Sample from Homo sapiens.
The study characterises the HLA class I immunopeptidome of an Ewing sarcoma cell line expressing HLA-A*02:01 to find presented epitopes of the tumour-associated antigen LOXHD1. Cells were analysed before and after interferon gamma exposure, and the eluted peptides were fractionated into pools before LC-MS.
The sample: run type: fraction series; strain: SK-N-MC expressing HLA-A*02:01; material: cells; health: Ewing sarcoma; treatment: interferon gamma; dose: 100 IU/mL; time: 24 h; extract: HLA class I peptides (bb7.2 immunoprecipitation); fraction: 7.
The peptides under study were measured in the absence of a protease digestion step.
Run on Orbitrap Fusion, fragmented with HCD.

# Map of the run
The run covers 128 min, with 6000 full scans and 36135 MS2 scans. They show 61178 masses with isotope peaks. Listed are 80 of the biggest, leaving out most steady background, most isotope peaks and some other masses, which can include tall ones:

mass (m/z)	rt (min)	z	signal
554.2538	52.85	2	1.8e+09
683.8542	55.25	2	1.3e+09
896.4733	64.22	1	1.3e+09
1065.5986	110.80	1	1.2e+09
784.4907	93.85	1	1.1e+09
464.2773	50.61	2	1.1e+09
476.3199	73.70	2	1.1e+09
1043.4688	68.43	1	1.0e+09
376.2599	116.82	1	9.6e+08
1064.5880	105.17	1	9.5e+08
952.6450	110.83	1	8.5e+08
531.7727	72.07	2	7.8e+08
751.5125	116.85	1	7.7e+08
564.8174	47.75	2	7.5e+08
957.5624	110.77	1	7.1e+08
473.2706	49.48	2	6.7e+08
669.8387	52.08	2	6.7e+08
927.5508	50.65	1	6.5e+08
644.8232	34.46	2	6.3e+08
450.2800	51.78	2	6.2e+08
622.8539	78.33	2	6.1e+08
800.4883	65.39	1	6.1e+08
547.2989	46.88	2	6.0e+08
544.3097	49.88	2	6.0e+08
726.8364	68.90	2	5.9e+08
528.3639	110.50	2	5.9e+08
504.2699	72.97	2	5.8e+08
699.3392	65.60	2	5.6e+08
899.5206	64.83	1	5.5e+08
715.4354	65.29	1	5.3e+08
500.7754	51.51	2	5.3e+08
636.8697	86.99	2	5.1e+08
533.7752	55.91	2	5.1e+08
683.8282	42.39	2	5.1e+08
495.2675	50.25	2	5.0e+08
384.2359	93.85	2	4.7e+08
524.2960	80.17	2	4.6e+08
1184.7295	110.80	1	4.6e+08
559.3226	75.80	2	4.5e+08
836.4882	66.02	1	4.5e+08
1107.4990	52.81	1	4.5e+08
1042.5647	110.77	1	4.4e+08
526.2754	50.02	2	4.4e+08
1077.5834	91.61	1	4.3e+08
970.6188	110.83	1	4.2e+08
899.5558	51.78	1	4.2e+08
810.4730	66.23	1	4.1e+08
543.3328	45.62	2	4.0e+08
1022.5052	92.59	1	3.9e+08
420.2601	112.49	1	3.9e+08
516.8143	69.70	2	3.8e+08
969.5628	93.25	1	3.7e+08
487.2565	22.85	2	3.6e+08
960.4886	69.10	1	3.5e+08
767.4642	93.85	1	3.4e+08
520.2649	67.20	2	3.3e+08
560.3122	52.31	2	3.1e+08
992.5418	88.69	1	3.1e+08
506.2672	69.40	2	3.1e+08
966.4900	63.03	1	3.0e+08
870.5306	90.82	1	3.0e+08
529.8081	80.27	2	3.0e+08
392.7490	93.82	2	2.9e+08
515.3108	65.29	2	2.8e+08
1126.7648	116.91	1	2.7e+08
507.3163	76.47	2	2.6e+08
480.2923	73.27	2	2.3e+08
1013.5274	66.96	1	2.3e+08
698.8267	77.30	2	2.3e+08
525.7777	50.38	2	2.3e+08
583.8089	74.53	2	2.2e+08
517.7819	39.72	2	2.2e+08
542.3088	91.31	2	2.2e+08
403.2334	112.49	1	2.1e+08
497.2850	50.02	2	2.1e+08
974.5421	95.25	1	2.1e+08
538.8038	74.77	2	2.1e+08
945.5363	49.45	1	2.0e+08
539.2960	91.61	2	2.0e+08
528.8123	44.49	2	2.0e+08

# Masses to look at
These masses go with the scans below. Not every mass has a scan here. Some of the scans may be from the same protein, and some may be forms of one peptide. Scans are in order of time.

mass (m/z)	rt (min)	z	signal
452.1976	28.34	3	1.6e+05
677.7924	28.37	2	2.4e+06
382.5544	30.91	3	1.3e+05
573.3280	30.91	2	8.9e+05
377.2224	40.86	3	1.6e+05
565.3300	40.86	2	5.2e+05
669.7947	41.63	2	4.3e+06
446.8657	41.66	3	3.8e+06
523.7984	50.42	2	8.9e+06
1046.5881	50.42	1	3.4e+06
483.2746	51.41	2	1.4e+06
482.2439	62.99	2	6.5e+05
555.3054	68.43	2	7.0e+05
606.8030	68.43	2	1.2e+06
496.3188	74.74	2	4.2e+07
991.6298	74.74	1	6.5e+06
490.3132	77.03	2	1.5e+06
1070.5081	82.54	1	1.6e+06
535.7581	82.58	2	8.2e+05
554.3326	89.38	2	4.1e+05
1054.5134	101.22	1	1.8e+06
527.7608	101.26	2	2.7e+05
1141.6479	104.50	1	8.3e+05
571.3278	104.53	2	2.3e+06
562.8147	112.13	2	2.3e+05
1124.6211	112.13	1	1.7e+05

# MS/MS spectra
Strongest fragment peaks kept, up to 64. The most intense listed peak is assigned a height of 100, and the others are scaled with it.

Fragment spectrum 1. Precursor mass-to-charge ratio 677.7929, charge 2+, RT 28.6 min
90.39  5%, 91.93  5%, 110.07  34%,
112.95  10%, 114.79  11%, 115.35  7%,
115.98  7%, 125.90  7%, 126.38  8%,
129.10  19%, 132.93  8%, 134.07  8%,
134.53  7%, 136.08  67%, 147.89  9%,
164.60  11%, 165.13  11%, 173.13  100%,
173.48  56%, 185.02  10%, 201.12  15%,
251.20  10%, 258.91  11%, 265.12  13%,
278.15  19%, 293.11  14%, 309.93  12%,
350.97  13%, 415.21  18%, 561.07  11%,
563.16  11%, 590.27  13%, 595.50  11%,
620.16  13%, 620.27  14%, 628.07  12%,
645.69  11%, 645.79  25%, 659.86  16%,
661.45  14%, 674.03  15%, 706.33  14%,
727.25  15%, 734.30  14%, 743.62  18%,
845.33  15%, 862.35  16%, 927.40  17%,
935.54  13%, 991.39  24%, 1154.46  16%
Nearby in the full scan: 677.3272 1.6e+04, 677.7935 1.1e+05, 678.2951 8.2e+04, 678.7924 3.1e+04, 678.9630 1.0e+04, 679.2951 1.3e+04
Putative peptide: SLYEQM[Oxidation]GDHKM
ID confidence: 99%
Protein: General transcription factor 3C polypeptide 3 (GTF3C3, Q9Y5Q9)
Peak annotations: immonium H = 110.07; immonium Y = 136.08; a_2 = 173.13; b_2 = 201.12; y_2 = 278.15; y_3 = 415.21; precursor-CH4SO++ = 645.79; y_6 = 734.30; y_7-NH3 = 845.33; y_7 = 862.35; y_8-CH4SO = 927.40; y_8 = 991.39; y_9 = 1154.46

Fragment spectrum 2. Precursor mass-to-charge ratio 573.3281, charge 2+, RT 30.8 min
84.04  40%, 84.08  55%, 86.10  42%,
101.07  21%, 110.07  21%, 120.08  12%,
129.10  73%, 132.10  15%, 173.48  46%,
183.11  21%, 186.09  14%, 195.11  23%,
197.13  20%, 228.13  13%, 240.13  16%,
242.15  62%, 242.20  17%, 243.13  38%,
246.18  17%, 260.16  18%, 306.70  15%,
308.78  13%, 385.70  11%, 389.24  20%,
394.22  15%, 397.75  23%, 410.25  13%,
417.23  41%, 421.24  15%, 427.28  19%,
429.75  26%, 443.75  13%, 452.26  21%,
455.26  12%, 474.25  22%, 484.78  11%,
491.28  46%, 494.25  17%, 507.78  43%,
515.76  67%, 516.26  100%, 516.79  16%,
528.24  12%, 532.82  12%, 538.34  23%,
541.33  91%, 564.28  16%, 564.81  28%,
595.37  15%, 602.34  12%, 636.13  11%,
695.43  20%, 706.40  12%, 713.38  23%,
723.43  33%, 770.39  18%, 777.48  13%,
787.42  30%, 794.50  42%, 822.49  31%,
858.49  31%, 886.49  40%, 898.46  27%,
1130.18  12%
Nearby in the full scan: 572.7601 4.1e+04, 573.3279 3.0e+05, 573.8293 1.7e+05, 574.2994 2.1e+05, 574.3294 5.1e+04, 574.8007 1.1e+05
Putative peptide: RLM[Oxidation]GKGQVQL
ID confidence: 99%
Protein: Breakpoint cluster region protein (BCR, P11274)
Peak annotations: immonium Q-NH3 = 84.04; immonium K-NH3 = 84.08; immonium L/I = 86.10; immonium Q = 101.07; y_1 = 132.10; y_2-H2O = 242.15; a_2 = 242.20; y_2-NH3 = 243.13; y_2 = 260.16; b_7-NH3++ = 385.70; b_7++ = 394.22; b_4-CH4SO = 410.25; b_3 = 417.23; b_8++ = 443.75; b_4 = 474.25; b_9++ = 507.78; b_5-CH4SO = 538.34; precursor-CH4SO++ = 541.33; precursor-NH3++ = 564.81; b_6-CH4SO = 595.37; b_5 = 602.34; b_7-CH4SO = 723.43; b_7-NH3 = 770.39; b_7 = 787.42; b_8-CH4SO = 822.49; a_8 = 858.49; b_8 = 886.49

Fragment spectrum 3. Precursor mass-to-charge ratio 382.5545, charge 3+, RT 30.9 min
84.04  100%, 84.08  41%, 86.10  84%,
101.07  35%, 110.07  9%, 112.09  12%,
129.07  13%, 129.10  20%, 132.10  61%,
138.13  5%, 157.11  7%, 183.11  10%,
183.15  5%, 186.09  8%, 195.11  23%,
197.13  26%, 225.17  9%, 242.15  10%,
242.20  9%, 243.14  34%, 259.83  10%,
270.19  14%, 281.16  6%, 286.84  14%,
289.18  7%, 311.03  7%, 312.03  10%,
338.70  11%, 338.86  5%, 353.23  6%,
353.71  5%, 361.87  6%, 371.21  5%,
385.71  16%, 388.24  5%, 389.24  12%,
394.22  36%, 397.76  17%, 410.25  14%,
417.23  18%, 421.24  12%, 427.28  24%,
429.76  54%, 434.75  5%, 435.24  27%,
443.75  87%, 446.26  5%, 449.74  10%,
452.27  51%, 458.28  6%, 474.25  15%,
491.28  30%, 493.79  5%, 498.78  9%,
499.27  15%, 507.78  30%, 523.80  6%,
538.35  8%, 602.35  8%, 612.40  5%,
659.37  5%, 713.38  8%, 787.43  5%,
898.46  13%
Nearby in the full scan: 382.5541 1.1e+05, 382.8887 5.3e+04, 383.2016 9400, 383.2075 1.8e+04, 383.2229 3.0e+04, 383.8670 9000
Same neutral mass as scan 2, at another charge and at about the same time. Recurring here: that scan's b_3, b_4, b_5, b_7, b_7++, b_8++, b_9++ and y_1.
Putative peptide: RLM[Oxidation]GKGQVQL
ID confidence: 99%
Protein: Breakpoint cluster region protein (BCR, P11274)
Peak annotations: immonium Q-NH3 = 84.04; immonium K-NH3 = 84.08; immonium L/I = 86.10; immonium Q = 101.07; immonium R-NH3 = 112.09; y_1 = 132.10; internal GQ = 186.09; y_2-H2O = 242.15; a_2 = 242.20; y_2-NH3 = 243.14; b_2 = 270.19; b_3-CH4SO = 353.23; internal GKGQ = 371.21; b_7-NH3++ = 385.71; b_7++ = 394.22; b_4-CH4SO = 410.25; b_3 = 417.23; b_8-H2O++ = 434.75; b_8-NH3++ = 435.24; b_8++ = 443.75; a_4 = 446.26; b_4 = 474.25; b_9-H2O++ = 498.78; b_9-NH3++ = 499.27; b_9++ = 507.78; b_5-CH4SO = 538.35; b_5 = 602.35; b_6 = 659.37; b_7 = 787.43

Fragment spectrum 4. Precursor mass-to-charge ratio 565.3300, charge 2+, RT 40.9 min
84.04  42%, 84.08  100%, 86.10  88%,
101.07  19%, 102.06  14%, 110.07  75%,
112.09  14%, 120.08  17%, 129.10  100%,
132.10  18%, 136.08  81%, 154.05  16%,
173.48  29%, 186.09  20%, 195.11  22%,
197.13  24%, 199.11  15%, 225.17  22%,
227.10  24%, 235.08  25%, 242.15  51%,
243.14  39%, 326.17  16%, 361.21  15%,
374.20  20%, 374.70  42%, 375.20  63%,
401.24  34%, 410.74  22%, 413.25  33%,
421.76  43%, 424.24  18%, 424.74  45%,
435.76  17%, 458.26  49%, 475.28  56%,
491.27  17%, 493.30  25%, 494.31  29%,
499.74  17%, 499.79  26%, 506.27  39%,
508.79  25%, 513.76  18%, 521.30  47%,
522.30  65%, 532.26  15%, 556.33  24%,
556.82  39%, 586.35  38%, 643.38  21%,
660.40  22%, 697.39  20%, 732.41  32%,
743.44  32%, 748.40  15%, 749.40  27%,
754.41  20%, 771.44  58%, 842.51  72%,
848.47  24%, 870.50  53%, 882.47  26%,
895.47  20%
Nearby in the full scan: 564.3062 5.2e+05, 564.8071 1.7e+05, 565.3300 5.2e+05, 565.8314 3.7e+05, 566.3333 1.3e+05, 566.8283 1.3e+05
Compared with scan 2, the neutral mass is about 16.00 Da lighter. The peaks in common include scan 2's y_1. Moved by the same mass: that scan's b_3 to 401.24, b_4 to 458.26, b_5 to 586.35, b_7 to 771.44, b_8 to 870.50.
Putative peptide: RLMGKGQVQL
ID confidence: 99%
Protein: Breakpoint cluster region protein (BCR, P11274)
Peak annotations: immonium Q-NH3 = 84.04; immonium K-NH3 = 84.08; immonium L/I = 86.10; immonium Q = 101.07; immonium R-NH3 = 112.09; y_1 = 132.10; y_2-H2O = 242.15; y_2-NH3 = 243.14; b_3 = 401.24; b_8++ = 435.76; b_4 = 458.26; b_9-NH3++ = 491.27; b_9++ = 499.79; precursor-H2O++ = 556.33; precursor-NH3++ = 556.82; b_5 = 586.35; b_6 = 643.38; a_7 = 743.44; b_7-NH3 = 754.41; b_7 = 771.44; a_8 = 842.51; b_8 = 870.50

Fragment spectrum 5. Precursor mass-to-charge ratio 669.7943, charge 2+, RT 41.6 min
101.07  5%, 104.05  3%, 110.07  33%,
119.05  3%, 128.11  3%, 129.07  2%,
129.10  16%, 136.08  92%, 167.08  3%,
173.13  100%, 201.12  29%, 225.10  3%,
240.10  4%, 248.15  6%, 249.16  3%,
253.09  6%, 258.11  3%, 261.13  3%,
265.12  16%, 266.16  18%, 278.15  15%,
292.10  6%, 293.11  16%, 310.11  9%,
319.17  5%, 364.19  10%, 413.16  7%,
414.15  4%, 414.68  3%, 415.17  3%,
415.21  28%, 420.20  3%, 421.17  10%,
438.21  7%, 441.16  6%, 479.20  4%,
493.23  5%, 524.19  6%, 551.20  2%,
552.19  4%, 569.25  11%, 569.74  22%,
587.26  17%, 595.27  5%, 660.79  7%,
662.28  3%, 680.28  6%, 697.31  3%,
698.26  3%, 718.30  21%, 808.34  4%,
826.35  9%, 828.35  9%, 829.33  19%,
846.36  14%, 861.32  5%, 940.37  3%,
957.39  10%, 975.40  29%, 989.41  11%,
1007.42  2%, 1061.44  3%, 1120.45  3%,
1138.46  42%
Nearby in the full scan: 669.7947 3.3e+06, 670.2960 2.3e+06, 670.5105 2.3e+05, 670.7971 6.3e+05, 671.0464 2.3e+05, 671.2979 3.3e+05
Relative to scan 1, this peptide measures about 16.00 Da lighter. Recurring here: scan 1's b_2, y_2 and y_3. Moved by the same mass: that scan's y_6 to 718.30, y_7 to 846.36, y_8 to 975.40, y_9 to 1138.46.
Putative peptide: SLYEQMGDHKM
ID confidence: 99%
Protein: General transcription factor 3C polypeptide 3 (GTF3C3, Q9Y5Q9)
Peak annotations: immonium Q = 101.07; immonium M = 104.05; immonium H = 110.07; immonium Y = 136.08; a_2 = 173.13; b_2 = 201.12; internal DH-CO = 225.10; internal EQ-H2O = 240.10; internal DH = 253.09; internal EQ = 258.11; y_2-NH3 = 261.13; internal YE-CO = 265.12; internal HK = 266.16; y_2 = 278.15; internal YE = 293.11; internal GDH = 310.11; b_3 = 364.19; y_7-H2O++ = 414.68; y_7-NH3++ = 415.17; y_3 = 415.21; internal YEQ = 421.17; internal GDHK = 438.21; internal MGDH = 441.16; y_8-H2O++ = 479.20; b_4 = 493.23; y_5-H2O = 569.25; y_9++ = 569.74; y_5 = 587.26; b_10++ = 595.27; precursor-H2O++ = 660.79; y_6 = 718.30; y_7-H2O = 828.35; y_7-NH3 = 829.33; y_7 = 846.36; y_8-H2O = 957.39; y_8 = 975.40; b_9 = 1061.44; y_9-H2O = 1120.45; y_9 = 1138.46

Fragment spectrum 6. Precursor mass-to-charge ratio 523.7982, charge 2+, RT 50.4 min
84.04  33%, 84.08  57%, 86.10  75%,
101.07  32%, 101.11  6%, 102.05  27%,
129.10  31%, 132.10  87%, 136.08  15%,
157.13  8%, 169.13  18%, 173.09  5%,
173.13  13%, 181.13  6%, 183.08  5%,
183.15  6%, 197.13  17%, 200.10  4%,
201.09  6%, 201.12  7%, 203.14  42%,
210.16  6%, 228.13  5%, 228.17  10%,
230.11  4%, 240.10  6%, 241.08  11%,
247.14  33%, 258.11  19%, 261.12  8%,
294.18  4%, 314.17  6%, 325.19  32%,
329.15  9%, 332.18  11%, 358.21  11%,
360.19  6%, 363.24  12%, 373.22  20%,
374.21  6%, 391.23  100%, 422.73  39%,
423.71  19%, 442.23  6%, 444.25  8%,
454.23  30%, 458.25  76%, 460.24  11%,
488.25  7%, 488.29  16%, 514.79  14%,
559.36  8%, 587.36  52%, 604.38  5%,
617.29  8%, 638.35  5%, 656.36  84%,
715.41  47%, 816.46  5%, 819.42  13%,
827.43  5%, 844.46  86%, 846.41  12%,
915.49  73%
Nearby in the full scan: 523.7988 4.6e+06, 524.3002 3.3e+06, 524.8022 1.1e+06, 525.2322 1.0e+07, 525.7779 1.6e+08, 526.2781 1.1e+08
Putative peptide: KVYPVQEAL
ID confidence: 99%
Protein: Tribbles homolog 3 (TRIB3, Q96RU7)
Peak annotations: immonium E-H2O = 84.04; immonium K-NH3 = 84.08; immonium L/I = 86.10; immonium Q = 101.07; a_1 = 101.11; immonium E = 102.05; y_1 = 132.10; immonium Y = 136.08; internal PV-CO = 169.13; internal EA-CO = 173.09; internal EA-H2O = 183.08; internal PV = 197.13; internal EA = 201.09; y_2 = 203.14; b_2-H2O = 210.16; internal VQ = 228.13; b_2 = 228.17; internal QE-CO = 230.11; internal QE-H2O = 240.10; internal QE = 258.11; internal YP = 261.12; b_5++ = 294.18; y_3-H2O = 314.17; internal PVQ = 325.19; internal QEA = 329.15; y_3 = 332.18; b_6++ = 358.21; internal VYP = 360.19; a_3 = 363.24; b_3-H2O = 373.22; b_3-NH3 = 374.21; b_3 = 391.23; b_7++ = 422.73; y_4-H2O = 442.23; internal PVQE = 454.23; b_8++ = 458.25; y_4 = 460.24; internal YPVQ = 488.25; b_4 = 488.29; precursor-H2O++ = 514.79; a_5 = 559.36; b_5 = 587.36; y_6-H2O = 638.35; y_6 = 656.36; b_6 = 715.41; a_7 = 816.46; y_7 = 819.42; b_7-NH3 = 827.43; b_7 = 844.46; b_8 = 915.49

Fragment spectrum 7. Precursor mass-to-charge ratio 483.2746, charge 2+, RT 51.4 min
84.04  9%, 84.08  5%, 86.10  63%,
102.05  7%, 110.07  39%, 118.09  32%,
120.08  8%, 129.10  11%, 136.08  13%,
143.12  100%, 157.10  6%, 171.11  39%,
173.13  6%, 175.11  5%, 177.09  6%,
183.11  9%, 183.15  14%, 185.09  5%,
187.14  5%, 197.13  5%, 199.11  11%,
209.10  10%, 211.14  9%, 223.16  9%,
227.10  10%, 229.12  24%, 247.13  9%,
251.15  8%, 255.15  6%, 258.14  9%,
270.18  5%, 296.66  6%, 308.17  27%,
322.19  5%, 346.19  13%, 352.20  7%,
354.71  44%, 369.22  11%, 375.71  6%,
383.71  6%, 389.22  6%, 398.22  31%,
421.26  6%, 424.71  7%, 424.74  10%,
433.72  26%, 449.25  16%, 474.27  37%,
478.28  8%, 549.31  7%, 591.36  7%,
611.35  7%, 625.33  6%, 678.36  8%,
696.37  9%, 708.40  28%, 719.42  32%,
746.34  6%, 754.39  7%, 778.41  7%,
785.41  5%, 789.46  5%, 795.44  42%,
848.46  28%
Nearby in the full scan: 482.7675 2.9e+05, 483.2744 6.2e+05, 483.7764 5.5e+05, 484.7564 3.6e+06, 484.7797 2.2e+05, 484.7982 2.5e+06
Putative peptide: GIVAHIQEV
ID confidence: 99%
Protein: Protein Daple (CCDC88C, Q9P219)
Peak annotations: immonium E-H2O = 84.04; immonium L/I = 86.10; immonium E = 102.05; immonium H = 110.07; y_1 = 118.09; a_2 = 143.12; b_2 = 171.11; internal AH = 209.10; internal HI-CO = 223.16; y_2-H2O = 229.12; y_2 = 247.13; internal HI = 251.15; b_3 = 270.18; internal VAH = 308.17; internal AHI = 322.19; y_7-H2O++ = 389.22; y_7++ = 398.22; internal IVAH = 421.26; b_8++ = 424.74; precursor-H2O++ = 474.27; b_5 = 478.28; b_6 = 591.36; y_5 = 625.33; y_6-H2O = 678.36; y_6 = 696.37; b_7 = 719.42; y_7-NH3 = 778.41; y_7 = 795.44; b_8 = 848.46

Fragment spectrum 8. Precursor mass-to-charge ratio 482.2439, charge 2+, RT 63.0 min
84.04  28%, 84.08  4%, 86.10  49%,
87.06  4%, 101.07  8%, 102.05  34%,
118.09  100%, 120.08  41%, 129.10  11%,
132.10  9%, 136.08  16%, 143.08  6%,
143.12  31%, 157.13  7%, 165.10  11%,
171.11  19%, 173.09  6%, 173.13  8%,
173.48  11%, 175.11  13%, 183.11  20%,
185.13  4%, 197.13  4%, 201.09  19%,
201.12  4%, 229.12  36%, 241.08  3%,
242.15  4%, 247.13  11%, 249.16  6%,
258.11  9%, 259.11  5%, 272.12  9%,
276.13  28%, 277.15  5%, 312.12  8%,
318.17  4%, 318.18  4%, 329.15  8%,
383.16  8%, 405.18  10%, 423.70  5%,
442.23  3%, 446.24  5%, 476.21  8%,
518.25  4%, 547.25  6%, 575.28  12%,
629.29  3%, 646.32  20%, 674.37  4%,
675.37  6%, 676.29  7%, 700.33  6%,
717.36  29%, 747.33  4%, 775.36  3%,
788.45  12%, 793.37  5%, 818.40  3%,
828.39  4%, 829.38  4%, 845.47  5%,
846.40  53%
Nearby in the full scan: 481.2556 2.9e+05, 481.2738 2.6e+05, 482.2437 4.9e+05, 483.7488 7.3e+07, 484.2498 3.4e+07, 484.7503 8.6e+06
Putative peptide: AVFQEAAEV
ID confidence: 99%
Protein: Rho-related GTP-binding protein RhoD (RHOD, O00212)
Peak annotations: immonium E-H2O = 84.04; immonium Q = 101.07; immonium E = 102.05; y_1 = 118.09; immonium F = 120.08; internal AA = 143.08; a_2 = 143.12; b_2 = 171.11; internal EA-CO = 173.09; internal EA = 201.09; y_2-H2O = 229.12; y_2 = 247.13; internal QE = 258.11; internal EAA = 272.12; internal FQ = 276.13; y_3 = 318.17; b_3 = 318.18; internal QEA = 329.15; internal FQE = 405.18; b_4 = 446.24; internal FQEA = 476.21; y_5 = 518.25; b_5 = 575.28; b_6-NH3 = 629.29; b_6 = 646.32; b_7-NH3 = 700.33; b_7 = 717.36; y_7-H2O = 775.36; y_7 = 793.37; a_8 = 818.40; b_8-H2O = 828.39; b_8-NH3 = 829.38; b_8 = 846.40

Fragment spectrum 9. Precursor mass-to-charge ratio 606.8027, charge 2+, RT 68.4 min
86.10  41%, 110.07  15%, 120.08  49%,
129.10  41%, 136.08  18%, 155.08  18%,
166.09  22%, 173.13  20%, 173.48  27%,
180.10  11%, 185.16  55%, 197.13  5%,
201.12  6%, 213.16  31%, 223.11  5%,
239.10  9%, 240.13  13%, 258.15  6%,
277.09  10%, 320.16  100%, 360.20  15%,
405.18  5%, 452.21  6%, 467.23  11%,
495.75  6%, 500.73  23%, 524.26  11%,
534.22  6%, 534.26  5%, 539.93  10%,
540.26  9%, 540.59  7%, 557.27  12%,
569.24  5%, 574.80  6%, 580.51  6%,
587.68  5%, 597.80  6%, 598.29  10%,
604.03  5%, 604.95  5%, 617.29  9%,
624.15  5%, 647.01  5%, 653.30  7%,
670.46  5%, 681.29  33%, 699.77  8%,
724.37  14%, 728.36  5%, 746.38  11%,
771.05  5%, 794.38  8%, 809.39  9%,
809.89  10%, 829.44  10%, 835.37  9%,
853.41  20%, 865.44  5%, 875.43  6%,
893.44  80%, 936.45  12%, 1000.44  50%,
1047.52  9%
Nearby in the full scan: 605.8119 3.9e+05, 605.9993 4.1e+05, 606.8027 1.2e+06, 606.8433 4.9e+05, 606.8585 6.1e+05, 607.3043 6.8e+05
Putative peptide: VLM[Oxidation]EKEFPGF
ID confidence: 99%
Protein: Protein S100-A10 (S100A10, P60903)
Peak annotations: immonium L/I = 86.10; immonium F = 120.08; internal PG = 155.08; y_1 = 166.09; a_2 = 185.16; b_2 = 213.16; y_2 = 223.11; internal EK-H2O = 240.13; internal EK = 258.15; internal M[Oxidation]E = 277.09; y_3 = 320.16; b_3 = 360.20; internal M[Oxidation]EK = 405.18; y_4 = 467.23; b_8++ = 495.75; y_8++ = 500.73; b_9++ = 524.26; internal M[Oxidation]EKE = 534.22; y_9++ = 557.27; precursor-CH4SO++ = 574.80; precursor-H2O++ = 597.80; precursor-NH3++ = 598.29; y_6 = 724.37; b_6-H2O = 728.36; b_6 = 746.38; b_7-CH4SO = 829.44; y_7 = 853.41; b_7-H2O = 875.43; b_7 = 893.44; y_8-CH4SO = 936.45; y_8 = 1000.44; b_9 = 1047.52

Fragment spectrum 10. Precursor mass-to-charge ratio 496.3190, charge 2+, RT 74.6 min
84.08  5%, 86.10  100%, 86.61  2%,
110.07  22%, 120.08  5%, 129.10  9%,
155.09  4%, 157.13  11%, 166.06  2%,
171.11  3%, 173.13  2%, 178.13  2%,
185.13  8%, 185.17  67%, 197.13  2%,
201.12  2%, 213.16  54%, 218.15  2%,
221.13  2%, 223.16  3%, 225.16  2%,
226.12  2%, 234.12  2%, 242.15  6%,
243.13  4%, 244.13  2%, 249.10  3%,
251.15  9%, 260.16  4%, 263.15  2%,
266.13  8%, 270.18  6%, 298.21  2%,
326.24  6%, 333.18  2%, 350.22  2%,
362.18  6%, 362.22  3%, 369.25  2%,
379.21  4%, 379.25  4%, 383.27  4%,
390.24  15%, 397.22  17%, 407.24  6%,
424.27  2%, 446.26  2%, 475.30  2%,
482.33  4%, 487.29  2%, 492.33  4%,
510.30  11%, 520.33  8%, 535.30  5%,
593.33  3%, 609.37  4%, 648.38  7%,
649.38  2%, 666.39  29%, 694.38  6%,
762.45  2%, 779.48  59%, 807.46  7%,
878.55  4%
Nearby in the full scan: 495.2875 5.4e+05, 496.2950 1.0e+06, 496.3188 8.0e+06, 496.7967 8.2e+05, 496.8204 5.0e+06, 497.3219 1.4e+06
Putative peptide: IVIGVLHQL
ID confidence: 99%
Protein: Max-like protein X (MLX, Q9UH92)
Peak annotations: immonium L/I = 86.10; immonium H = 110.07; internal IG = 171.11; a_2 = 185.17; b_2 = 213.16; internal LH-CO = 223.16; y_2-H2O = 242.15; y_2-NH3 = 243.13; internal LH = 251.15; y_2 = 260.16; internal HQ = 266.13; internal VIG = 270.18; b_3 = 326.24; internal VLH = 350.22; internal VIGV = 369.25; y_3-H2O = 379.21; b_4 = 383.27; y_7++ = 390.24; y_3 = 397.22; internal GVLH = 407.24; b_5 = 482.33; y_4 = 510.30; y_5 = 609.37; y_6 = 666.39; y_7-NH3 = 762.45; y_7 = 779.48; y_8 = 878.55

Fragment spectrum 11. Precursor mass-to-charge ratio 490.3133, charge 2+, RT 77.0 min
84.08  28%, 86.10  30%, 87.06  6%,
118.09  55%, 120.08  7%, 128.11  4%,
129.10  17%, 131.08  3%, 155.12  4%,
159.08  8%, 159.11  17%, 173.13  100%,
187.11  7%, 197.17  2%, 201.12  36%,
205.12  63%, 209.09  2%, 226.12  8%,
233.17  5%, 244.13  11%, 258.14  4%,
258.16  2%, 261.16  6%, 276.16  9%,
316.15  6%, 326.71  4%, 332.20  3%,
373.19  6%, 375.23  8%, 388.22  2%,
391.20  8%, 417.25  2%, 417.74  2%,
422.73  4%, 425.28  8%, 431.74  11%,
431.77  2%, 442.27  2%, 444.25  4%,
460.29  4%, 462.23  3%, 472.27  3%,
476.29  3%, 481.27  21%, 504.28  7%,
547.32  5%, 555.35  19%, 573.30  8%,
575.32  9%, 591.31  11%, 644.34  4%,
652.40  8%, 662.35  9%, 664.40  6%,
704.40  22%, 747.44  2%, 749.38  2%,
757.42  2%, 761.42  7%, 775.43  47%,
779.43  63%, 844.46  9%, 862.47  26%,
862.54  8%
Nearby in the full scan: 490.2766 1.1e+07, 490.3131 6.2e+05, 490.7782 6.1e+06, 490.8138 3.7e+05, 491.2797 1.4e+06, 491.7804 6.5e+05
Putative peptide: KALELPPLV
ID confidence: 75%
Protein: General transcription factor 3C polypeptide 3 (GTF3C3, Q9Y5Q9), if the peptide is right
Peak annotations: immonium K-NH3 = 84.08; immonium L/I = 86.10; y_1 = 118.09; b_6++ = 326.71; b_7++ = 375.23; y_4 = 425.28; b_8++ = 431.77; b_4 = 442.27; b_5 = 555.35; b_6 = 652.40; b_8 = 862.54
Likely co-fragmented peptide: SLDKFLASV, 2+, precursor 490.28. Ions: b_2 = 201.12; y_2 = 205.12; y_3 = 276.16; b_3 = 316.15; b_4 = 444.25; b_5 = 591.31; y_6 = 664.40; b_6 = 704.40; b_7 = 775.43; y_7 = 779.43; b_8 = 862.47

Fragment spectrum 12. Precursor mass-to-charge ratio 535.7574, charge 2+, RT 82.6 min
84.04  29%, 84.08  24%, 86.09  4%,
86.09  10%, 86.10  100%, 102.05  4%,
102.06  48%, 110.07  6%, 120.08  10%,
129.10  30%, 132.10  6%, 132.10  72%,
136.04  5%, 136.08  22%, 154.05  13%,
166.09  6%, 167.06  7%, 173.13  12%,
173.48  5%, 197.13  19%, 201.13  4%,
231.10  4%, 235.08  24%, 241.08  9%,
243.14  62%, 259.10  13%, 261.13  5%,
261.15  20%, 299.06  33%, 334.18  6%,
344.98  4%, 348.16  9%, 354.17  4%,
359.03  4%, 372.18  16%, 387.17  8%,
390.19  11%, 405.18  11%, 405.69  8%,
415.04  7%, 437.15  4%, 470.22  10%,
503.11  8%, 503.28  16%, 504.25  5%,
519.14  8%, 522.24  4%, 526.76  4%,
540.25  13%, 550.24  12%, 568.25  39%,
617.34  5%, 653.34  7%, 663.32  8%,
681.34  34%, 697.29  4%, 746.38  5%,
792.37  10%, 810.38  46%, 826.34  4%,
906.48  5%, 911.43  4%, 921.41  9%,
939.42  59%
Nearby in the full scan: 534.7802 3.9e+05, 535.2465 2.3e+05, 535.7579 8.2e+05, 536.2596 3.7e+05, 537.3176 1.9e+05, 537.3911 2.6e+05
Putative peptide: SM[Oxidation]IGYIEEL
ID confidence: 99%
Protein: Leukemia inhibitory factor receptor (LIFR, P42702)
Peak annotations: immonium E-H2O = 84.04; immonium L/I = 86.10; immonium E = 102.06; y_1 = 132.10; immonium Y = 136.08; internal EE-CO = 231.10; b_2 = 235.08; internal EE-H2O = 241.08; y_2-H2O = 243.14; internal EE = 259.10; internal M[Oxidation]I = 261.13; y_2 = 261.15; internal IGY = 334.18; b_3 = 348.16; y_3-H2O = 372.18; b_4-H2O = 387.17; y_3 = 390.19; b_4 = 405.18; y_4 = 503.28; b_5-CH4SO = 504.25; precursor-H2O++ = 526.76; a_5 = 540.25; b_5-H2O = 550.24; b_5 = 568.25; b_6-CH4SO = 617.34; a_6 = 653.34; b_6-H2O = 663.32; b_6 = 681.34; b_7-CH4SO = 746.38; b_7-H2O = 792.37; b_7 = 810.38; a_8 = 911.43; b_8-H2O = 921.41; b_8 = 939.42

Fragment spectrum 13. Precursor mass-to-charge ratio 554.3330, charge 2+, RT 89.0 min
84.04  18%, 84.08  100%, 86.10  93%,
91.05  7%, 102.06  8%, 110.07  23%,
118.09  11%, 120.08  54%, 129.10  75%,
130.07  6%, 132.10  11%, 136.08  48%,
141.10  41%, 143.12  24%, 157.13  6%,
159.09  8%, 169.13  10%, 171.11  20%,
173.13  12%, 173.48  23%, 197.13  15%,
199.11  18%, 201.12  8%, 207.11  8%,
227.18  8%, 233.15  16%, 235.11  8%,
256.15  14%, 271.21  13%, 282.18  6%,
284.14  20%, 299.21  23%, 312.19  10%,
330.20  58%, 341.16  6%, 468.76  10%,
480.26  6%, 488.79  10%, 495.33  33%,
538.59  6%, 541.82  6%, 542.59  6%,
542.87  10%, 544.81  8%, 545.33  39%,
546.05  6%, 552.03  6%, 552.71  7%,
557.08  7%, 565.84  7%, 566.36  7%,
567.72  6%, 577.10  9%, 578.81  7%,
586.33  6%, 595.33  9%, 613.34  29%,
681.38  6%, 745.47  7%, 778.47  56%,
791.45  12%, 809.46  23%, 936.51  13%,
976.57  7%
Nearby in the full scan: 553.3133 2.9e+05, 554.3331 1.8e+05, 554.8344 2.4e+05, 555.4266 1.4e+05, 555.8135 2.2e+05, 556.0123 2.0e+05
Putative peptide: GKLPVPWPTL
ID confidence: 98%
Protein: Green fluorescent protein (GFP, P42212, Aequorea victoria)
Peak annotations: immonium K-NH3 = 84.08; immonium L/I = 86.10; y_1 = 132.10; immonium W = 159.09; y_2 = 233.15; a_3 = 271.21; b_3-NH3 = 282.18; b_3 = 299.21; y_3-H2O = 312.19; y_3 = 330.20; internal PVPW = 480.26; b_9++ = 488.79; b_5 = 495.33; precursor-H2O++ = 545.33; y_5-H2O = 595.33; y_5 = 613.34; b_7 = 778.47; y_7-H2O = 791.45; y_7 = 809.46; b_9 = 976.57

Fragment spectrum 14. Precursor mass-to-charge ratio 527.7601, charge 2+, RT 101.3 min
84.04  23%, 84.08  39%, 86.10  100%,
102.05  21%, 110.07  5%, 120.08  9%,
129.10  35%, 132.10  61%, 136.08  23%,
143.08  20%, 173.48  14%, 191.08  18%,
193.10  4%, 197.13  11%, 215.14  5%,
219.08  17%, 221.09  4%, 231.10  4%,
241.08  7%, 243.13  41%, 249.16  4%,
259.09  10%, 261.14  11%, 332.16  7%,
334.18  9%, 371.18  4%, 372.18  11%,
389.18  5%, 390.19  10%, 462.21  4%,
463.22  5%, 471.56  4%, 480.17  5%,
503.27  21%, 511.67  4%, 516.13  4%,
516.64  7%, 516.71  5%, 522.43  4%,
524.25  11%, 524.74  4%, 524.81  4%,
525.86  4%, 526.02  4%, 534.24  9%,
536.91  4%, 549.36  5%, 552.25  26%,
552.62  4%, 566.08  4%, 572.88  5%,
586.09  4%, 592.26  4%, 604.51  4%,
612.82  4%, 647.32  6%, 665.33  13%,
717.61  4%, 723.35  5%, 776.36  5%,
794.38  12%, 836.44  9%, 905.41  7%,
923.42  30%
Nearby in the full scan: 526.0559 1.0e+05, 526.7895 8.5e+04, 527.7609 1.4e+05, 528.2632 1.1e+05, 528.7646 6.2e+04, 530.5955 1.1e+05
Compared with scan 12, this peptide measures about 15.99 Da lighter. Shared peaks include scan 12's y_1, y_2, y_3 and y_4. Moved by the same mass: that scan's b_2 to 219.08, b_3 to 332.16, b_4 to 389.18, b_5 to 552.25, b_6 to 665.33.
Putative peptide: SMIGYIEEL
ID confidence: 99%
Protein: Leukemia inhibitory factor receptor (LIFR, P42702)
Peak annotations: immonium E-H2O = 84.04; immonium L/I = 86.10; immonium E = 102.05; y_1 = 132.10; immonium Y = 136.08; a_2 = 191.08; internal GY-CO = 193.10; b_2 = 219.08; internal GY = 221.09; internal EE-CO = 231.10; internal EE-H2O = 241.08; y_2-H2O = 243.13; internal EE = 259.09; y_2 = 261.14; b_3 = 332.16; internal IGY = 334.18; b_4-H2O = 371.18; y_3-H2O = 372.18; b_4 = 389.18; y_3 = 390.19; internal GYIE = 463.22; y_4 = 503.27; a_5 = 524.25; b_5-H2O = 534.24; b_5 = 552.25; b_6-H2O = 647.32; b_6 = 665.33; y_6 = 723.35; b_7-H2O = 776.36; b_7 = 794.38; y_7 = 836.44; b_8-H2O = 905.41; b_8 = 923.42

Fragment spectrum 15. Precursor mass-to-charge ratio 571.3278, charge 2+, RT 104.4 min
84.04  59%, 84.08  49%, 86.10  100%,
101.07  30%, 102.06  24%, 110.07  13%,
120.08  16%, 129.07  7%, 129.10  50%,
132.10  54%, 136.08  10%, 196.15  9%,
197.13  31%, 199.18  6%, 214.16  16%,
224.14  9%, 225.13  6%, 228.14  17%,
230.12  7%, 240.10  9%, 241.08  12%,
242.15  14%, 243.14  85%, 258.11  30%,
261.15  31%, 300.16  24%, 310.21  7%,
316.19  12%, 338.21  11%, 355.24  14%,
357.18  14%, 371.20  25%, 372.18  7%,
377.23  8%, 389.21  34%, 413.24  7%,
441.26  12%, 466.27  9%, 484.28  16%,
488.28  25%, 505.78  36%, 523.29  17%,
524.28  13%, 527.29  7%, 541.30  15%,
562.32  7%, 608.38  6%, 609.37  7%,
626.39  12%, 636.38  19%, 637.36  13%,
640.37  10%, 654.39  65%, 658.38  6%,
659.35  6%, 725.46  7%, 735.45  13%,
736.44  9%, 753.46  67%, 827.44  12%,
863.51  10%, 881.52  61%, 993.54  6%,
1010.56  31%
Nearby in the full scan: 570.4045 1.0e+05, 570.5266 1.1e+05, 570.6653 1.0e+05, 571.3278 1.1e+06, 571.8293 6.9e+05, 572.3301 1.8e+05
Putative peptide: QLLEGLVQEL
ID confidence: 99%
Protein: Signal transducer and activator of transcription 5A (STAT5A, P42229) (or a close relative)
Peak annotations: immonium E-H2O = 84.04; immonium L/I = 86.10; a_1 = 101.07; immonium E = 102.06; y_1 = 132.10; a_2 = 214.16; b_2-H2O = 224.14; b_2-NH3 = 225.13; internal VQ = 228.14; internal QE-CO = 230.12; internal QE-H2O = 240.10; b_2 = 242.15; y_2-H2O = 243.14; internal QE = 258.11; y_2 = 261.15; internal LEG = 300.16; b_3-NH3 = 338.21; b_3 = 355.24; internal VQE = 357.18; y_3-H2O = 371.20; y_3-NH3 = 372.18; y_3 = 389.21; internal LLEG = 413.24; b_4-H2O = 466.27; b_4 = 484.28; y_4 = 488.28; b_5-H2O = 523.29; b_5-NH3 = 524.28; b_5 = 541.30; precursor-H2O++ = 562.32; a_6 = 626.39; b_6-H2O = 636.38; b_6-NH3 = 637.36; y_6-H2O = 640.37; b_6 = 654.39; y_6 = 658.38; a_7 = 725.46; b_7-H2O = 735.45; b_7-NH3 = 736.44; b_7 = 753.46; b_8-H2O = 863.51; b_8 = 881.52; b_9-NH3 = 993.54; b_9 = 1010.56

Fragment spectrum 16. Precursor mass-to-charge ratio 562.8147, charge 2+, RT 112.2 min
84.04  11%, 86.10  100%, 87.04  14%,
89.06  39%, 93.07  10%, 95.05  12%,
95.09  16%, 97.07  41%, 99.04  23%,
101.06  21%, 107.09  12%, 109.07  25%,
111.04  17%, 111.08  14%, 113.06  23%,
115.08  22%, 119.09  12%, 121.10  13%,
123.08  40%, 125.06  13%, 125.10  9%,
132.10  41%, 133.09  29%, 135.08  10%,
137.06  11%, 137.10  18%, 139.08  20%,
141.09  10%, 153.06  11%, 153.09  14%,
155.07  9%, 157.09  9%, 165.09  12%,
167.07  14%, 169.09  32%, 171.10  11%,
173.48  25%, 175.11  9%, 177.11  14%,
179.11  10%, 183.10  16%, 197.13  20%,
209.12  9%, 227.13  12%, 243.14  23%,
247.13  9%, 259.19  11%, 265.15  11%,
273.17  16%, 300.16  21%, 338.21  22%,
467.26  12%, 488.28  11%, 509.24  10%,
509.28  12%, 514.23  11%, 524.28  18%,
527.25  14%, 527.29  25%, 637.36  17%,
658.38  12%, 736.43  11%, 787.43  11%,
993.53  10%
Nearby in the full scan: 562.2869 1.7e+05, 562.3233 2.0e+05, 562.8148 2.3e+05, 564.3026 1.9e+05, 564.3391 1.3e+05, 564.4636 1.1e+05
Relative to scan 15, this peptide measures about 17.03 Da lighter. Recurring here: that scan's y_1, y_4 and y_6. Moved by the same mass: scan 15's b_3 to 338.21, b_4 to 467.26, b_5 to 524.28, b_6 to 637.36, b_7 to 736.43.
Putative peptide: [Gln->pyro-Glu]-QLLEGLVQEL
ID confidence: 99%
Protein: Signal transducer and activator of transcription 5A (STAT5A, P42229) (or a close relative)
Peak annotations: a_1 = 84.04; immonium L/I = 86.10; y_1 = 132.10; a_2 = 197.13; y_2-H2O = 243.14; internal LEG = 300.16; b_3 = 338.21; b_4 = 467.26; y_4 = 488.28; b_5 = 524.28; b_6 = 637.36; y_6 = 658.38; b_7 = 736.43; y_7 = 787.43; b_9 = 993.53

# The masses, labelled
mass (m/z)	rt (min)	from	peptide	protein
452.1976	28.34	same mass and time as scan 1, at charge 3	SLYEQM[Oxidation]GDHKM	GTF3C3
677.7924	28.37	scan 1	SLYEQM[Oxidation]GDHKM	GTF3C3
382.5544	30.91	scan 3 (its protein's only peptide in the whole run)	RLM[Oxidation]GKGQVQL	BCR (rests on one peptide)
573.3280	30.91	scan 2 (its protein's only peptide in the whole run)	RLM[Oxidation]GKGQVQL	BCR (rests on one peptide)
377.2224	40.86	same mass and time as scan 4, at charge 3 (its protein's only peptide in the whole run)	RLMGKGQVQL	BCR (rests on one peptide)
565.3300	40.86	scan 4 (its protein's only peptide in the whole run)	RLMGKGQVQL	BCR (rests on one peptide)
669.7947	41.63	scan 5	SLYEQMGDHKM	GTF3C3
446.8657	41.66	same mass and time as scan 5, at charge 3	SLYEQMGDHKM	GTF3C3
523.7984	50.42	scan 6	KVYPVQEAL	TRIB3
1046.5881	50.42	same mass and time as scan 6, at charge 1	KVYPVQEAL	TRIB3
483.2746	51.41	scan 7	GIVAHIQEV	CCDC88C
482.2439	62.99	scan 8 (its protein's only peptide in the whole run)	AVFQEAAEV	RHOD (rests on one peptide)
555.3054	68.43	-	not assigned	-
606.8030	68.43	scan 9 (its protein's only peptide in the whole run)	VLM[Oxidation]EKEFPGF	S100A10 (rests on one peptide)
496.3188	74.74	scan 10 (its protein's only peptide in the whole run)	IVIGVLHQL	MLX (rests on one peptide)
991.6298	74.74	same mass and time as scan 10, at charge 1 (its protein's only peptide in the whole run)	IVIGVLHQL	MLX (rests on one peptide)
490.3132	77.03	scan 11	KALELPPLV (uncertain)	GTF3C3, if the peptide is right
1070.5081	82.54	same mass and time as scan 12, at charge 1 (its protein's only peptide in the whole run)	SM[Oxidation]IGYIEEL	LIFR (rests on one peptide)
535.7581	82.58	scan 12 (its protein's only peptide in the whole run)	SM[Oxidation]IGYIEEL	LIFR (rests on one peptide)
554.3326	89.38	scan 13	GKLPVPWPTL	GFP
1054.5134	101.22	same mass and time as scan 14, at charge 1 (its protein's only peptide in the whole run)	SMIGYIEEL	LIFR (rests on one peptide)
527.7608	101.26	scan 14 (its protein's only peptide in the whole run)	SMIGYIEEL	LIFR (rests on one peptide)
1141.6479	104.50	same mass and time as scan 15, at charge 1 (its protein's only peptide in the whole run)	QLLEGLVQEL	STAT5A (or a close relative) (rests on one peptide)
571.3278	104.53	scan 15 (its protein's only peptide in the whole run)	QLLEGLVQEL	STAT5A (or a close relative) (rests on one peptide)
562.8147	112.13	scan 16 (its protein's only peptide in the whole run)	[Gln->pyro-Glu]-QLLEGLVQEL	STAT5A (or a close relative) (rests on one peptide)
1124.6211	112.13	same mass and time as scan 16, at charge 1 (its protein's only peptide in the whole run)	[Gln->pyro-Glu]-QLLEGLVQEL	STAT5A (or a close relative) (rests on one peptide)